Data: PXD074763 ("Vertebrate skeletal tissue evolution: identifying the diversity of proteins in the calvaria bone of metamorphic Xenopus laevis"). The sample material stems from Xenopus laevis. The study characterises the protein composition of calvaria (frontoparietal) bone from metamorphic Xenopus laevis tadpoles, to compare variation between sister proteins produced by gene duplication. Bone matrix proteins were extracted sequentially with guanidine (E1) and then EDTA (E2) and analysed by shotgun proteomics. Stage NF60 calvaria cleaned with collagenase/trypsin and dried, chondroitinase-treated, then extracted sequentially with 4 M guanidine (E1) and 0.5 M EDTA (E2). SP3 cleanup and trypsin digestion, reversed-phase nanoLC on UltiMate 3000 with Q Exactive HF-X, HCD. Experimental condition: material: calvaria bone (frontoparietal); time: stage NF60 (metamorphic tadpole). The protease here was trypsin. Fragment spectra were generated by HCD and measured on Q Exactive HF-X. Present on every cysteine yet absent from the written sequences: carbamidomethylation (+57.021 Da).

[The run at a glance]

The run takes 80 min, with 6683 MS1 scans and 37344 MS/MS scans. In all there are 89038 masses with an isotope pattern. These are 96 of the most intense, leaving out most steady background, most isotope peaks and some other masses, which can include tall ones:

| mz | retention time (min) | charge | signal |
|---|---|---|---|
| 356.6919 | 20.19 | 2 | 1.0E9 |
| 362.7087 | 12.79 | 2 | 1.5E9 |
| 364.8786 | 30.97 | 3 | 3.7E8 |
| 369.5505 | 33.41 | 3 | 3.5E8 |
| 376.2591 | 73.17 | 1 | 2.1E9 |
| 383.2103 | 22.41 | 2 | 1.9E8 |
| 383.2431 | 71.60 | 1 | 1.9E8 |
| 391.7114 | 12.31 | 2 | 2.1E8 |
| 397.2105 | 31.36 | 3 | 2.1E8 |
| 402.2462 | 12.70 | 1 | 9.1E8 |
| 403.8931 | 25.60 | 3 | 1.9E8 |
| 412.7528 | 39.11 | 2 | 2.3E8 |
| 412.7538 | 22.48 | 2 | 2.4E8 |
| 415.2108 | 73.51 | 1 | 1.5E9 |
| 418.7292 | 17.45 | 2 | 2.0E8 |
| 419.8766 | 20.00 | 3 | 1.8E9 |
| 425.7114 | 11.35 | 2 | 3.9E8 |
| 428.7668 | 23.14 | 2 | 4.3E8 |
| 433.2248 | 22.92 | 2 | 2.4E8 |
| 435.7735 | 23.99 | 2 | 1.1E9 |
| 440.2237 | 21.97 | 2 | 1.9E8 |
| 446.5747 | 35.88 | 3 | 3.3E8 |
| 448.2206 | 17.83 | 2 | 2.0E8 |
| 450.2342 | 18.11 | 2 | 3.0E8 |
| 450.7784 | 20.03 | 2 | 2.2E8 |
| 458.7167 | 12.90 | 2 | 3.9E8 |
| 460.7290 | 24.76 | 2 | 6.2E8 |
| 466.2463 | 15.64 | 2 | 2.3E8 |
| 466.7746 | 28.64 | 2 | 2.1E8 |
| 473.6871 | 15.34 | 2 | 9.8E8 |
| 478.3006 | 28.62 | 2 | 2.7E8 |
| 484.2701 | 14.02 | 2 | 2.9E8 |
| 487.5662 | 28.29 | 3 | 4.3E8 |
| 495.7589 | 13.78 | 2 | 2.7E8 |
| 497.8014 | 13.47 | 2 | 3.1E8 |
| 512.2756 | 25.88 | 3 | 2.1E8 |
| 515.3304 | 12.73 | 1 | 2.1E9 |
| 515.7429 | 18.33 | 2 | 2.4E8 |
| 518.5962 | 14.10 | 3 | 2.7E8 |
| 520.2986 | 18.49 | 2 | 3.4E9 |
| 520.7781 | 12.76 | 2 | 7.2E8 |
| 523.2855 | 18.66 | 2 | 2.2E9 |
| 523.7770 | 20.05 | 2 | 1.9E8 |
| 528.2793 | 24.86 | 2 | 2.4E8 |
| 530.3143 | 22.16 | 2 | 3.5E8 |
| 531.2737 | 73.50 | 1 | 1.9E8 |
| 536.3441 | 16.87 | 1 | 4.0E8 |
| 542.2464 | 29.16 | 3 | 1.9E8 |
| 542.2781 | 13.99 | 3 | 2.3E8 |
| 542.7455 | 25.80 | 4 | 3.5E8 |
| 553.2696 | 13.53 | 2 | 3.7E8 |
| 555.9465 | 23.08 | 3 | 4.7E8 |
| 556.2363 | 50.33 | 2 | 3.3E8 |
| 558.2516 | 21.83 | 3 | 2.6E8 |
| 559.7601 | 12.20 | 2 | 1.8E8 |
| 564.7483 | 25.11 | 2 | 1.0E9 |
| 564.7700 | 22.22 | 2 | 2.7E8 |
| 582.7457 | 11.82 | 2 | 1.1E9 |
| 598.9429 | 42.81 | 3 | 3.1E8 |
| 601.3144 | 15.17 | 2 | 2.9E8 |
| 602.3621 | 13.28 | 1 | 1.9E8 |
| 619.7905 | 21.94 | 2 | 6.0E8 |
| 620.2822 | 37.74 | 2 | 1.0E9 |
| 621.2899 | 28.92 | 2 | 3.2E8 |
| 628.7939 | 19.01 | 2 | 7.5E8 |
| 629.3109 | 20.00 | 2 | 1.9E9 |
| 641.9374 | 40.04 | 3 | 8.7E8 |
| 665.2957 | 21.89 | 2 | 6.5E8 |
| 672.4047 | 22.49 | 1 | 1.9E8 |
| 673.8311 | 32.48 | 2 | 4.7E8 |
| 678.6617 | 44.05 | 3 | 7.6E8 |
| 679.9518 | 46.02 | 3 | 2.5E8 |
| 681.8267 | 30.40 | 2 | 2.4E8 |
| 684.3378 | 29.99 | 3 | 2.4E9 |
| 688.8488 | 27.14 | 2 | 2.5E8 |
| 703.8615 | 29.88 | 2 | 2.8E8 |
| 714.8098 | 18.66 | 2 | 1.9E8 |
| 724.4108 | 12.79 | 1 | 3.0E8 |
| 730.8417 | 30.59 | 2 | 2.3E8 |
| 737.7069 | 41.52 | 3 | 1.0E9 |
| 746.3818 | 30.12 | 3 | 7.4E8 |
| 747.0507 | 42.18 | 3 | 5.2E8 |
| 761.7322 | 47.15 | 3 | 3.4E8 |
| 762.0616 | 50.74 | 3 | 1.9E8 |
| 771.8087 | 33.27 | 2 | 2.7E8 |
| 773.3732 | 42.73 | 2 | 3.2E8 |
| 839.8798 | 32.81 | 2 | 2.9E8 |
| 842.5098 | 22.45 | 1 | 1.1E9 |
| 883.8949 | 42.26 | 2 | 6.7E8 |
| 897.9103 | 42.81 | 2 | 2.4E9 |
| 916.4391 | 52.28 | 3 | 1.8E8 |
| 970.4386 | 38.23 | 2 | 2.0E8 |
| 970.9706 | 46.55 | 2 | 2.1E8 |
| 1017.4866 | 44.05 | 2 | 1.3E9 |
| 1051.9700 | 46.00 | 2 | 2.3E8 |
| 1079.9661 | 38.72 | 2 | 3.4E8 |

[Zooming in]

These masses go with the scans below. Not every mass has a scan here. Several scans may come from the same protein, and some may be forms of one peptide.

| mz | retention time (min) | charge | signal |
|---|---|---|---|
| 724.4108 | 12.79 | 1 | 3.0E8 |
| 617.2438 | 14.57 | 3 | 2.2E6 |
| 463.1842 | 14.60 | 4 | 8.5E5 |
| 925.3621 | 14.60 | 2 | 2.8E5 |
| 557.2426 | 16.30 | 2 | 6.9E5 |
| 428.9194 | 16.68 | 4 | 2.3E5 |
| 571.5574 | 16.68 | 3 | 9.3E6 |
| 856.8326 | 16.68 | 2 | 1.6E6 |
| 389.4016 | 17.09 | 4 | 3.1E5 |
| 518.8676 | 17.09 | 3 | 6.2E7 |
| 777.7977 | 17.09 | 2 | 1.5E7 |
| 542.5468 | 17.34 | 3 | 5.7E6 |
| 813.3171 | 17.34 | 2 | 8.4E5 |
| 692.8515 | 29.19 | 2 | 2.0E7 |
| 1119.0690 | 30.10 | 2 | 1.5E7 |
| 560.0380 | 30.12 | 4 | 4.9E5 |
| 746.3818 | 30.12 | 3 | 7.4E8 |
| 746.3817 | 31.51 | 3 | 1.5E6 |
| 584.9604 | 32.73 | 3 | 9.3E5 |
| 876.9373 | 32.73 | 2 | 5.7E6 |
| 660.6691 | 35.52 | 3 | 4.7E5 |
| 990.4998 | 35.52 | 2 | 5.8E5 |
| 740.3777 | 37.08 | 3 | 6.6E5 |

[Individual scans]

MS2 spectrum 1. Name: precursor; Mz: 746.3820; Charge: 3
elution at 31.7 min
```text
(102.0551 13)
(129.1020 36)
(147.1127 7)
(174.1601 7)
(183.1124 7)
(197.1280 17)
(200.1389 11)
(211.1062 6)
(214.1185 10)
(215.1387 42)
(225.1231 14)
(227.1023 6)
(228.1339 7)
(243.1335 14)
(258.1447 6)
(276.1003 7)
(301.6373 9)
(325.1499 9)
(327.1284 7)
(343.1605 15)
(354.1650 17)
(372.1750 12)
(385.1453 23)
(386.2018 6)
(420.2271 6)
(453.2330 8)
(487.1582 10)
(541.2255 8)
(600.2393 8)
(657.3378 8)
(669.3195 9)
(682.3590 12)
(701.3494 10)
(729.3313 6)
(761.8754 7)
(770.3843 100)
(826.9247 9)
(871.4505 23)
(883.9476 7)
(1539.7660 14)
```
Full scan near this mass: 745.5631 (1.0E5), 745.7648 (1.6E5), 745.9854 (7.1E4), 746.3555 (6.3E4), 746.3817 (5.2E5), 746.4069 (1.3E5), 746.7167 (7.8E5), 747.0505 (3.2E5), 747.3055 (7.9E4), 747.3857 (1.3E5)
Peak annotations: [(147.1127, "y1 +K"), (871.4505, "y8"), (657.3378, "y12^2+"), (1539.7660, "y14 +PE"), (770.3843, "y14^2+"), (826.9247, "y15^2+ +I"), (883.9476, "y16^2+ +N"), (243.1335, "b2 +EI"), (372.1750, "b3 +E"), (129.1020, "y1-18"), (258.1447, "y2-18"), (386.2018, "y3-18"), (761.8754, "y14-17^2+"), (225.1231, "b2-18"), (354.1650, "b3-18"), (453.2330, "b4-18"), (102.0551, "a1"), (215.1387, "a2"), (200.1389, "internal NI-28"), (214.1185, "internal VN"), (227.1023, "internal PE"), (228.1339, "internal NI"), (325.1499, "internal EVN-18"), (343.1605, "internal EVN"), (541.2255, "internal PEGQE"), (669.3195, "internal PEGQEK")]
Potential peptides:
1. EIEVNIPEGQEKPEAAVQEK (0.90)

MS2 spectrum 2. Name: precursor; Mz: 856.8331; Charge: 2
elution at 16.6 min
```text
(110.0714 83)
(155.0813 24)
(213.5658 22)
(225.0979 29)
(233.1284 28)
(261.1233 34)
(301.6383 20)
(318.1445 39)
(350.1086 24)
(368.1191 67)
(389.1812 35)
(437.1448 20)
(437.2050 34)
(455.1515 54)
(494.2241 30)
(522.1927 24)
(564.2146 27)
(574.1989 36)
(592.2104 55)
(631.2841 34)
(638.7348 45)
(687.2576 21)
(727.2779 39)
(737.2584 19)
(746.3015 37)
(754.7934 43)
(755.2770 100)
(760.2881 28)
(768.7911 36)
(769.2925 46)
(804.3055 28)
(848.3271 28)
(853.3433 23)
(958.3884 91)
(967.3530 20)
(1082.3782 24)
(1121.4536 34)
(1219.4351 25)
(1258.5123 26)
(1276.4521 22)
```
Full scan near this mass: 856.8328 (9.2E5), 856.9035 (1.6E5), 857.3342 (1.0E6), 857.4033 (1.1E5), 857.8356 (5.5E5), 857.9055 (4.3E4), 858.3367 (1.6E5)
Peak annotations: [(437.2050, "y4"), (494.2241, "y5 +G"), (631.2841, "y6 +H"), (746.3015, "y7 +D"), (958.3884, "y9 +PD"), (1121.4536, "y10 +Y"), (1258.5123, "y11 +H"), (368.1191, "b3 +DDH"), (455.1515, "b4 +S"), (592.2104, "b5 +H"), (755.2770, "b6 +Y"), (967.3530, "b8 +PD"), (1082.3782, "b9 +D"), (1219.4351, "b10 +H"), (1276.4521, "b11 +G"), (638.7348, "b11^2+"), (687.2576, "b12^2+ +P"), (768.7911, "b13^2+ +Y"), (804.3055, "b14^2+ +A"), (350.1086, "b3-18"), (437.1448, "b4-18"), (574.1989, "b5-18"), (737.2584, "b6-18"), (564.2146, "a5"), (727.2779, "a6"), (155.0813, "internal GP"), (225.0979, "internal HS"), (233.1284, "internal YP-28"), (261.1233, "internal YP"), (318.1445, "internal GPY"), (389.1812, "internal GPYA"), (522.1927, "internal PDDHG"), (110.0714, "imm H"), (769.2925, "b13^2+ isotope")]
Potential peptides:
1. DDHSHYPDDHGPYAS (0.99)

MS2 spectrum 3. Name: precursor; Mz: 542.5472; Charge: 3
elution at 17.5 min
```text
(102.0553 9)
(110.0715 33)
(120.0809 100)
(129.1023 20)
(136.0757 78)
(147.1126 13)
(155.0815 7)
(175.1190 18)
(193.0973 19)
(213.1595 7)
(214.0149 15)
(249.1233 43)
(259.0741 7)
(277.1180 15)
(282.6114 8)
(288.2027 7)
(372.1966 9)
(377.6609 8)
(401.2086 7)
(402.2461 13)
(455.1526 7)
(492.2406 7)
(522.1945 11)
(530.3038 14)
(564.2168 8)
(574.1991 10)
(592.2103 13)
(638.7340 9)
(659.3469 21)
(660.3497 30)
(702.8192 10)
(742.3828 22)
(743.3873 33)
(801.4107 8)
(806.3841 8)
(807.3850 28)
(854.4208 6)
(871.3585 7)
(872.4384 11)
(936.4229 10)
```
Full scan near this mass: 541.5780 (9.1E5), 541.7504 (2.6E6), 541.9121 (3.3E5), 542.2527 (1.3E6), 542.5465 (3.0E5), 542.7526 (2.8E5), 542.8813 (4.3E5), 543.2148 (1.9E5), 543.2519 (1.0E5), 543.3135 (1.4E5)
Against scan 2, this peptide measures about 87.03 Da lighter. Shared peaks include scan 2's b4, b5 and b11^2+. Moved by the same mass: scan 2's y9 to 871.3585 (y8 here).
Peak annotations: [(871.3585, "y8"), (455.1526, "b4"), (592.2103, "b5 +H"), (638.7340, "b11^2+"), (574.1991, "b5-18"), (564.2168, "a5"), (522.1945, "internal PDDHG"), (110.0715, "imm H"), (136.0757, "imm Y")]
Potential peptides:
1. DDHSHYPDDHGPYA (0.85)
2. other (0.15)

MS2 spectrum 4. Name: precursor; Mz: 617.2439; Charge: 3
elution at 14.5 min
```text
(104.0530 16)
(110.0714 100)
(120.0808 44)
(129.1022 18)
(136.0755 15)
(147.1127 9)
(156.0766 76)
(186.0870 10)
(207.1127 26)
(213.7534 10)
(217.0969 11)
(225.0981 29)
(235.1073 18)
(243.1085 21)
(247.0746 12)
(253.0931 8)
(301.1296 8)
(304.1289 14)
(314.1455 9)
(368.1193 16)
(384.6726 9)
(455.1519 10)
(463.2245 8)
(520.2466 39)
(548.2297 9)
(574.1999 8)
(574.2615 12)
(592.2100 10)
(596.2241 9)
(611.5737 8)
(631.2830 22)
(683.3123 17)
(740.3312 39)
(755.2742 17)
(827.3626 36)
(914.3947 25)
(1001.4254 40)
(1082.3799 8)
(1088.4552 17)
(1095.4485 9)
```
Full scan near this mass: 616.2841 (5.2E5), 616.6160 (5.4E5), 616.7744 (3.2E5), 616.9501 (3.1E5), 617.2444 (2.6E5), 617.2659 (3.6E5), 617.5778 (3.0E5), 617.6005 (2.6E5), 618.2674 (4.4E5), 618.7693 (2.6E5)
Against scan 2, this peptide measures about 137.06 Da heavier. The peaks in common include scan 2's b3, b4, b5, b6 and b9. Moved by the same mass: scan 2's y4 to 574.2615 (y5 here), y5 to 631.2830 (y6 here), y9 to 1095.4485 (y10 here).
Peak annotations: [(156.0766, "y1 +H"), (243.1085, "y2 +S"), (314.1455, "y3 +A"), (574.2615, "y5 +PY"), (631.2830, "y6 +G"), (384.6726, "y7^2+ +H"), (1095.4485, "y10 +PDD"), (548.2297, "y10^2+"), (368.1193, "b3 +DDH"), (455.1519, "b4 +S"), (592.2100, "b5 +H"), (755.2742, "b6 +Y"), (1082.3799, "b9 +PDD"), (225.0981, "y2-18"), (574.1999, "b5-18"), (611.5737, "prec-17^3+"), (207.1127, "internal YA-28"), (235.1073, "internal YA"), (253.0931, "internal DH"), (301.1296, "internal HY"), (110.0714, "imm H"), (136.0755, "imm Y")]
Potential peptides:
1. DDHSHYPDDHGPYASH (0.99)

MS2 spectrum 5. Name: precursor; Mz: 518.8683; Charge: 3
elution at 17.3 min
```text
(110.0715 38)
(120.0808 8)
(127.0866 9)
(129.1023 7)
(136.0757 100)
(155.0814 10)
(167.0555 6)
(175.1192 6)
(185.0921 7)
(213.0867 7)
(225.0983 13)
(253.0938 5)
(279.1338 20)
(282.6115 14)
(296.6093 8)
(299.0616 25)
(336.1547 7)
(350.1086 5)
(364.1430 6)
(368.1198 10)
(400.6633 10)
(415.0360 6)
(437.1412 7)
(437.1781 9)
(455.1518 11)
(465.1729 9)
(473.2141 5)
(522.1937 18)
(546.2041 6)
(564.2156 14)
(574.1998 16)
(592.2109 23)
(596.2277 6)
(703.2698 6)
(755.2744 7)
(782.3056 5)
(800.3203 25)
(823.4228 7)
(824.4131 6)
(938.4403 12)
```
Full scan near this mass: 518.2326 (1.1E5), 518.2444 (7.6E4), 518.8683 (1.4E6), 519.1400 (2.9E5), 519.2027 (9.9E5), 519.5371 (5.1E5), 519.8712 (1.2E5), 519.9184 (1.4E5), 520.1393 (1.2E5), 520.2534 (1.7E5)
Compared with scan 3, this peptide measures about 71.04 Da lighter. Shared peaks include that scan's b4 and b5. Moved by the same mass: scan 3's y8 to 800.3203 (y7 here).
Peak annotations: [(279.1338, "y2 +PY"), (336.1547, "y3 +G"), (473.2141, "y4 +H"), (703.2698, "y6 +DD"), (800.3203, "y7 +P"), (400.6633, "y7^2+"), (368.1198, "b3 +DDH"), (455.1518, "b4 +S"), (592.2109, "b5 +H"), (296.6093, "b5^2+"), (755.2744, "b6 +Y"), (782.3056, "y7-18"), (350.1086, "b3-18"), (437.1412, "b4-18"), (574.1998, "b5-18"), (564.2156, "a5"), (127.0866, "internal GP-28"), (155.0814, "internal GP"), (185.0921, "internal PD-28"), (213.0867, "internal PD"), (225.0983, "internal HS"), (253.0938, "internal DH"), (465.1729, "internal PDDH"), (522.1937, "internal PDDHG"), (110.0715, "imm H"), (136.0757, "imm Y")]
Potential peptides:
1. DDHSHYPDDHGPY (0.99)

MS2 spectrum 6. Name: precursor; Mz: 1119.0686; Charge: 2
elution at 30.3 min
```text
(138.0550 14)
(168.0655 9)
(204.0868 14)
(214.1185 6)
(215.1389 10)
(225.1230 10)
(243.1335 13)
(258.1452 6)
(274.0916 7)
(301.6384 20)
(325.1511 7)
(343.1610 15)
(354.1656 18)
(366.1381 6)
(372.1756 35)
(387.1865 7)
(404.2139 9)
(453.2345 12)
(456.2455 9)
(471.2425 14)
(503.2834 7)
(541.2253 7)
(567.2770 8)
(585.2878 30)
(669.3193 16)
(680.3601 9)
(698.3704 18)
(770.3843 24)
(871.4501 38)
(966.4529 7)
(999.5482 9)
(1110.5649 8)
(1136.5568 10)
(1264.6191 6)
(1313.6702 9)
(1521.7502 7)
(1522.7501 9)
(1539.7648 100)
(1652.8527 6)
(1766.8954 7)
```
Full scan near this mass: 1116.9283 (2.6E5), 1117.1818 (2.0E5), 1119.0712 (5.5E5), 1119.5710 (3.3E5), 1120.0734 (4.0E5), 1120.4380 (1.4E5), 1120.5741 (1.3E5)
The same neutral mass as scan 1, in a different charge state. Recurring here: scan 1's b2, b3, y8, y14 and y14^2+.
Peak annotations: [(404.2139, "y3 +QEK"), (503.2834, "y4 +V"), (871.4501, "y8"), (999.5482, "y9 +K"), (1313.6702, "y12 +GQE"), (1539.7648, "y14 +PE"), (770.3843, "y14^2+"), (1652.8527, "y15 +I"), (1766.8954, "y16 +N"), (243.1335, "b2 +EI"), (372.1756, "b3 +E"), (471.2425, "b4 +V"), (585.2878, "b5 +N"), (698.3704, "b6 +I"), (258.1452, "y2-18"), (387.1865, "y3-17"), (1521.7502, "y14-18"), (1522.7501, "y14-17"), (225.1230, "b2-18"), (354.1656, "b3-18"), (453.2345, "b4-18"), (567.2770, "b5-18"), (680.3601, "b6-18"), (215.1389, "a2"), (1110.5649, "prec-17^2+"), (214.1185, "internal VN"), (325.1511, "internal EVN-18"), (343.1610, "internal EVN"), (456.2455, "internal IEVN"), (541.2253, "internal PEGQE"), (669.3193, "internal PEGQEK")]
Potential peptides:
1. EIEVNIPEGQEKPEAAVQEK (0.99)

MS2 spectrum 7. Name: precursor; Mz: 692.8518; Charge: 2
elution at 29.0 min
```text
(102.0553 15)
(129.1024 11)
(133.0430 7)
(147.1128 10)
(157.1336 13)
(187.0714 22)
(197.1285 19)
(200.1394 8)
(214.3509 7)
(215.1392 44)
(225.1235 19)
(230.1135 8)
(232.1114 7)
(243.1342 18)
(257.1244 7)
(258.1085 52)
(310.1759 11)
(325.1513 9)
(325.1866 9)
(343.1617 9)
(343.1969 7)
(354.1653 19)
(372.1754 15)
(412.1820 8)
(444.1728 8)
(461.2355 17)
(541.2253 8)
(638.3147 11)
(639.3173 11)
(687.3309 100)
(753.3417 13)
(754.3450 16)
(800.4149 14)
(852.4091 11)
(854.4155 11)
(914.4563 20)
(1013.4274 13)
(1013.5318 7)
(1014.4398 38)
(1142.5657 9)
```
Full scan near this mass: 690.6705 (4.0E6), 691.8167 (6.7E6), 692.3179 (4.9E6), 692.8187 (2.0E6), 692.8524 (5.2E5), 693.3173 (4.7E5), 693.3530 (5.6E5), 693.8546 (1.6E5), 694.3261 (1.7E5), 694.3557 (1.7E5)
Compared with scan 6, the neutral mass is about 852.43 Da lighter. Recurring here: that scan's b2 and b3. Shifted by that mass: scan 6's y9 to 147.1128 (y1 here), y12 to 461.2355 (y4 here), y14 to 687.3309 (y6 here), y15 to 800.4149 (y7 here), y16 to 914.4563 (y8 here).
Peak annotations: [(147.1128, "y1 +K"), (461.2355, "y4 +GQE"), (687.3309, "y6 +PE"), (800.4149, "y7 +I"), (914.4563, "y8 +N"), (1013.5318, "y9 +V"), (1142.5657, "y10 +E"), (243.1342, "b2 +EI"), (372.1754, "b3 +E"), (129.1024, "y1-18"), (225.1235, "b2-18"), (354.1653, "b3-18"), (102.0553, "a1"), (215.1392, "a2"), (187.0714, "internal EG"), (230.1135, "internal QE-28"), (258.1085, "internal QE"), (325.1513, "internal EVN-18"), (325.1866, "internal NIP"), (343.1617, "internal EVN"), (412.1820, "internal PEGQ"), (444.1728, "internal EGQE"), (541.2253, "internal PEGQE")]
Potential peptides:
1. EIEVNIPEGQEK (0.99)

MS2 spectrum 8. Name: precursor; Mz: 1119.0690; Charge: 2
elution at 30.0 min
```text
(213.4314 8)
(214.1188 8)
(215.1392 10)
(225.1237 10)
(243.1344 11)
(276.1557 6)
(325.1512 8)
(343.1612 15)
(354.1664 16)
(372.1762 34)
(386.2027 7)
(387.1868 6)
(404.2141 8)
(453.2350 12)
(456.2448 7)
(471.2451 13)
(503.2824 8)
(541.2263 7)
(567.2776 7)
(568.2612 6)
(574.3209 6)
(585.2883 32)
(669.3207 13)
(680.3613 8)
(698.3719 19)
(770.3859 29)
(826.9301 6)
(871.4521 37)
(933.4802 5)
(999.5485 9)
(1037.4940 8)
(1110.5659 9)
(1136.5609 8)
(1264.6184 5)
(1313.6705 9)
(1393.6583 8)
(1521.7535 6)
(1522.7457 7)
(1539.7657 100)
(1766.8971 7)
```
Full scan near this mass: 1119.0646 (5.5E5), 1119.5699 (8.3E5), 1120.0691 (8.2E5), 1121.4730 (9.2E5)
The same neutral mass as scan 1, at another charge, but 2 min earlier. Shared peaks include that scan's b2, b3, y8, y14, y14^2+ and y15^2+.
Peak annotations: [(276.1557, "y2 +EK"), (404.2141, "y3 +Q"), (503.2824, "y4 +V"), (574.3209, "y5 +A"), (871.4521, "y8 +PEA"), (999.5485, "y9 +K"), (1313.6705, "y12 +GQE"), (1539.7657, "y14 +PE"), (770.3859, "y14^2+"), (826.9301, "y15^2+ +I"), (1766.8971, "y16 +N"), (933.4802, "y17^2+ +V"), (243.1344, "b2 +EI"), (372.1762, "b3 +E"), (471.2451, "b4 +V"), (585.2883, "b5 +N"), (698.3719, "b6 +I"), (386.2027, "y3-18"), (387.1868, "y3-17"), (1521.7535, "y14-18"), (1522.7457, "y14-17"), (225.1237, "b2-18"), (354.1664, "b3-18"), (453.2350, "b4-18"), (567.2776, "b5-18"), (568.2612, "b5-17"), (680.3613, "b6-18"), (1037.4940, "b19-17^2+"), (215.1392, "a2"), (1110.5659, "prec-17^2+"), (214.1188, "internal VN"), (325.1512, "internal EVN-18"), (343.1612, "internal EVN"), (456.2448, "internal IEVN"), (541.2263, "internal PEGQE"), (669.3207, "internal PEGQEK")]
Potential peptides:
1. EIEVNIPEGQEKPEAAVQEK (0.99)

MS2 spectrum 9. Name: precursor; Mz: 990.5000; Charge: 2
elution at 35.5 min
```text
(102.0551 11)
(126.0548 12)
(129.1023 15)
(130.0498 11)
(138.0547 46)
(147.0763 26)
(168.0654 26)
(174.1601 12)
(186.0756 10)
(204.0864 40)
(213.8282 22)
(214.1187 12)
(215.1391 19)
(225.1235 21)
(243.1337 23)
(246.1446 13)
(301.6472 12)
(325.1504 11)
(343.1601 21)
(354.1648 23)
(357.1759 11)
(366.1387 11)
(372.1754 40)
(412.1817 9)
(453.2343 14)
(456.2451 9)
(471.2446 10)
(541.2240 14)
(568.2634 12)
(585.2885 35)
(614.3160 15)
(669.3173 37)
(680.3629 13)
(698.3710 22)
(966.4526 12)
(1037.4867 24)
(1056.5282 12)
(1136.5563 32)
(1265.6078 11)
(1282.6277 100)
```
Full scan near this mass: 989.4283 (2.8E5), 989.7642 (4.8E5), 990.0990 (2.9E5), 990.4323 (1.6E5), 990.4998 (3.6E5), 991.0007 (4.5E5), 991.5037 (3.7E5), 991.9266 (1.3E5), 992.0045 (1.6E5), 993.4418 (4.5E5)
Against scan 6, the neutral mass is about 257.14 Da lighter. Shared peaks include scan 6's b2, b3, b4, b5 and b6. Shifted by that mass: scan 6's y3 to 147.0763 (y1 here), y4 to 246.1446 (y2 here), y8 to 614.3160 (y6 here), y12 to 1056.5282 (y10 here), y14 to 1282.6277 (y12 here).
Peak annotations: [(147.0763, "y1 +Q"), (246.1446, "y2 +V"), (614.3160, "y6"), (1056.5282, "y10"), (1282.6277, "y12 +PE"), (243.1337, "b2 +EI"), (372.1754, "b3 +E"), (471.2446, "b4 +V"), (585.2885, "b5 +N"), (698.3710, "b6 +I"), (130.0498, "y1-17"), (1265.6078, "y12-17"), (225.1235, "b2-18"), (354.1648, "b3-18"), (453.2343, "b4-18"), (568.2634, "b5-17"), (680.3629, "b6-18"), (102.0551, "a1"), (215.1391, "a2"), (214.1187, "internal VN"), (325.1504, "internal EVN-18"), (343.1601, "internal EVN"), (412.1817, "internal PEGQ"), (456.2451, "internal IEVN"), (541.2240, "internal PEGQE"), (669.3173, "internal PEGQEK")]
Potential peptides:
1. EIEVNIPEGQEKPEAAVQ (0.99)

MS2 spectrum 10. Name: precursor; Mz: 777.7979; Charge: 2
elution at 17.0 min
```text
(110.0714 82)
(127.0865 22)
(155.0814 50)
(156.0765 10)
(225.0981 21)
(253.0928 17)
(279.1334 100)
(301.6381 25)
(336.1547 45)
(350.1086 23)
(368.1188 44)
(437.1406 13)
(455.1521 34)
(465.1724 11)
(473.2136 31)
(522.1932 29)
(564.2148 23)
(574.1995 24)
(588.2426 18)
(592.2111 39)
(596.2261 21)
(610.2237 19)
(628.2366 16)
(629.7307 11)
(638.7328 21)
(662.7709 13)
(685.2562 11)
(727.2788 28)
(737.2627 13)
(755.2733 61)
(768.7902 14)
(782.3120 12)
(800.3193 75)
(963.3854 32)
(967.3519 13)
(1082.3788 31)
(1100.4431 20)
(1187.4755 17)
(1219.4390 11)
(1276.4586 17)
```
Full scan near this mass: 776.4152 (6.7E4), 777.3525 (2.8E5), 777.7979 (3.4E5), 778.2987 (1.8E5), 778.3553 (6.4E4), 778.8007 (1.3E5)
The same neutral mass as scan 5, in a different charge state and at about the same time. Shared peaks include that scan's b3, b4, b5, b6, y2, y3, y4 and y7.
Peak annotations: [(279.1334, "y2 +PY"), (336.1547, "y3 +G"), (473.2136, "y4 +H"), (588.2426, "y5 +D"), (800.3193, "y7 +PD"), (963.3854, "y8 +Y"), (1100.4431, "y9 +H"), (1187.4755, "y10 +S"), (662.7709, "y11^2+ +H"), (368.1188, "b3 +DDH"), (455.1521, "b4 +S"), (592.2111, "b5 +H"), (755.2733, "b6 +Y"), (967.3519, "b8 +PD"), (1082.3788, "b9 +D"), (1219.4390, "b10 +H"), (610.2237, "b10^2+"), (1276.4586, "b11 +G"), (638.7328, "b11^2+"), (685.2562, "y6-18"), (782.3120, "y7-18"), (350.1086, "b3-18"), (437.1406, "b4-18"), (574.1995, "b5-18"), (737.2627, "b6-18"), (629.7307, "b11-18^2+"), (564.2148, "a5"), (727.2788, "a6"), (768.7902, "prec-18^2+"), (127.0865, "internal GP-28"), (155.0814, "internal GP"), (225.0981, "internal HS"), (253.0928, "internal DH"), (465.1724, "internal PDDH"), (522.1932, "internal PDDHG"), (110.0714, "imm H")]
Potential peptides:
1. DDHSHYPDDHGPY (0.99)

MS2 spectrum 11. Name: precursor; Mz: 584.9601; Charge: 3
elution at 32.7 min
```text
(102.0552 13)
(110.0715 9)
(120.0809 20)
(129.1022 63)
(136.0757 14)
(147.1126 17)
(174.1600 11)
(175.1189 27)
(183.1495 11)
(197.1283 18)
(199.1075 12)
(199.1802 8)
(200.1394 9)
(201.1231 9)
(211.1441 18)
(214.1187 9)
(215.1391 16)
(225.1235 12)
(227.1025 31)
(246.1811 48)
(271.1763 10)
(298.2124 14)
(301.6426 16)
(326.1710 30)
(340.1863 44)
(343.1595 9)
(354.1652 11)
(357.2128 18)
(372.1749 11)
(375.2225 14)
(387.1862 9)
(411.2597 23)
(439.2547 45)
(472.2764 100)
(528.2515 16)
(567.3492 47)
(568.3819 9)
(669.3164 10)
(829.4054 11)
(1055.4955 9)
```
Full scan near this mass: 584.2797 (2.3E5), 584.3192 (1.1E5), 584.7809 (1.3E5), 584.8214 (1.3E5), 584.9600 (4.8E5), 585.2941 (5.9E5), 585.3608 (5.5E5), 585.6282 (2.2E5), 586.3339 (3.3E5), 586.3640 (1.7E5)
Compared with scan 9, this peptide measures about 227.13 Da lighter. The peaks in common include scan 9's b3. Moved by the same mass: that scan's y6 to 387.1862 (y4 here), y10 to 829.4054 (y8 here), y12 to 1055.4955 (y10 here).
Peak annotations: [(387.1862, "y4"), (829.4054, "y8"), (1055.4955, "y10 +PE"), (528.2515, "y10^2+"), (372.1749, "b3 +EIE"), (225.1235, "b2-18"), (354.1652, "b3-18"), (102.0552, "a1"), (215.1391, "a2")]
Potential peptides:
1. EIEVNIPEGQEKPEAA (0.85)
2. other (0.15)

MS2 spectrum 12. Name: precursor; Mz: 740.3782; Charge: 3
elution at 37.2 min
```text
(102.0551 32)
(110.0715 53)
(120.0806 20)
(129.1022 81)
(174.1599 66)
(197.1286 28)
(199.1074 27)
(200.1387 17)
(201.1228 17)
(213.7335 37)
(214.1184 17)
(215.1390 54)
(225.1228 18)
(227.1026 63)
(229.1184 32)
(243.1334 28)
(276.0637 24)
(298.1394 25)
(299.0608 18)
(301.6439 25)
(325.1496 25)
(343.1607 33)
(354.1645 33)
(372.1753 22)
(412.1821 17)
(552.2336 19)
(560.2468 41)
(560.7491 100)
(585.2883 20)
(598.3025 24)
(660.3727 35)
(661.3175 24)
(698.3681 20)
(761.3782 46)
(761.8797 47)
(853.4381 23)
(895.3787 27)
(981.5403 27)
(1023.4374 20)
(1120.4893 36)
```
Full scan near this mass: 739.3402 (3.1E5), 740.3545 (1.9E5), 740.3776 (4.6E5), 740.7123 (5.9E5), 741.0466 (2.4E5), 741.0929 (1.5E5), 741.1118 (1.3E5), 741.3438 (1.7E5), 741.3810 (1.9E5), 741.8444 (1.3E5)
Peak annotations: [(853.4381, "y8"), (981.5403, "y9 +K"), (761.3782, "y14^2+"), (243.1334, "b2 +EI"), (372.1753, "b3 +E"), (585.2883, "b5 +VN"), (698.3681, "b6 +I"), (129.1022, "y1-18"), (225.1228, "b2-18"), (354.1645, "b3-18"), (102.0551, "a1"), (215.1390, "a2"), (325.1496, "internal EVN-18"), (343.1607, "internal EVN"), (412.1821, "internal PEGQ"), (761.8797, "y14^2+ isotope")]
Potential peptides:
1. EIEVNIPEGQEKPE(-18.01)AAVQEK (0.15)
2. EIEVNIPEGQEKPEAAVQE(-18.01)K (0.15)
3. other (0.70)
These differ only in where the modification sits.

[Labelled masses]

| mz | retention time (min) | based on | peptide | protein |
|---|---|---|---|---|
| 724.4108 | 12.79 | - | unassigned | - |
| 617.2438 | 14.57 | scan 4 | DDHSHYPDDHGPYASH | Cystatin domain-containing protein (A0A974HHY9) |
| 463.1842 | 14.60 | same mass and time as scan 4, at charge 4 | DDHSHYPDDHGPYASH | Cystatin domain-containing protein (A0A974HHY9) |
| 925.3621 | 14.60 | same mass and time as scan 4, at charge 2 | DDHSHYPDDHGPYASH | Cystatin domain-containing protein (A0A974HHY9) |
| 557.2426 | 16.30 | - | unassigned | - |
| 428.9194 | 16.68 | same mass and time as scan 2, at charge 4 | DDHSHYPDDHGPYAS | Cystatin domain-containing protein (A0A974HHY9) |
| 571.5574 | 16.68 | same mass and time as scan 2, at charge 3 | DDHSHYPDDHGPYAS | Cystatin domain-containing protein (A0A974HHY9) |
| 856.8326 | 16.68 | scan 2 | DDHSHYPDDHGPYAS | Cystatin domain-containing protein (A0A974HHY9) |
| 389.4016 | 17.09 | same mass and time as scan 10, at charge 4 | DDHSHYPDDHGPY | Cystatin domain-containing protein (A0A974HHY9) |
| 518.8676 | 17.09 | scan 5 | DDHSHYPDDHGPY | Cystatin domain-containing protein (A0A974HHY9) |
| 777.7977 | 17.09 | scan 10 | DDHSHYPDDHGPY | Cystatin domain-containing protein (A0A974HHY9) |
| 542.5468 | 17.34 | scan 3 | DDHSHYPDDHGPYA | Cystatin domain-containing protein (A0A974HHY9) |
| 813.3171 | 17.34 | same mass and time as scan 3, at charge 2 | DDHSHYPDDHGPYA | Cystatin domain-containing protein (A0A974HHY9) |
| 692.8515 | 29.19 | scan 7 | EIEVNIPEGQEK | Cystatin domain-containing protein (A0A974HHY9) |
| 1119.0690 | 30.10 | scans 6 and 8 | EIEVNIPEGQEKPEAAVQEK | Cystatin domain-containing protein (A0A974HHY9) |
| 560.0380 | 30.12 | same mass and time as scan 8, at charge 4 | EIEVNIPEGQEKPEAAVQEK | Cystatin domain-containing protein (A0A974HHY9) |
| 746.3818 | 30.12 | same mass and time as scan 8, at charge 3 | EIEVNIPEGQEKPEAAVQEK | Cystatin domain-containing protein (A0A974HHY9) |
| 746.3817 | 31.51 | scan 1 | EIEVNIPEGQEKPEAAVQEK | Cystatin domain-containing protein (A0A974HHY9) |
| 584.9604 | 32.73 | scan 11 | EIEVNIPEGQEKPEAA | Cystatin domain-containing protein (A0A974HHY9) |
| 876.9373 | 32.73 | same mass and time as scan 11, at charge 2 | EIEVNIPEGQEKPEAA | Cystatin domain-containing protein (A0A974HHY9) |
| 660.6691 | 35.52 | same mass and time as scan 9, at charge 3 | EIEVNIPEGQEKPEAAVQ | Cystatin domain-containing protein (A0A974HHY9) |
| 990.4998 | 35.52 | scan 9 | EIEVNIPEGQEKPEAAVQ | Cystatin domain-containing protein (A0A974HHY9) |
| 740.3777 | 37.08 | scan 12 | EIEVNIPEGQEKPE(-18.01)AAVQEK (only a guess) | Cystatin domain-containing protein (A0A974HHY9), if the peptide is right |

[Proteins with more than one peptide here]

- Scans 1, 2, 3, 4, 5, 6, 7, 8, 9, 10 and 11: 8 peptides of Cystatin domain-containing protein (XELAEV_18029648mg, A0A974HHY9). These scans cover residues 274-289 and 291-310 of its 472 residues. Scan 12 may belong here too.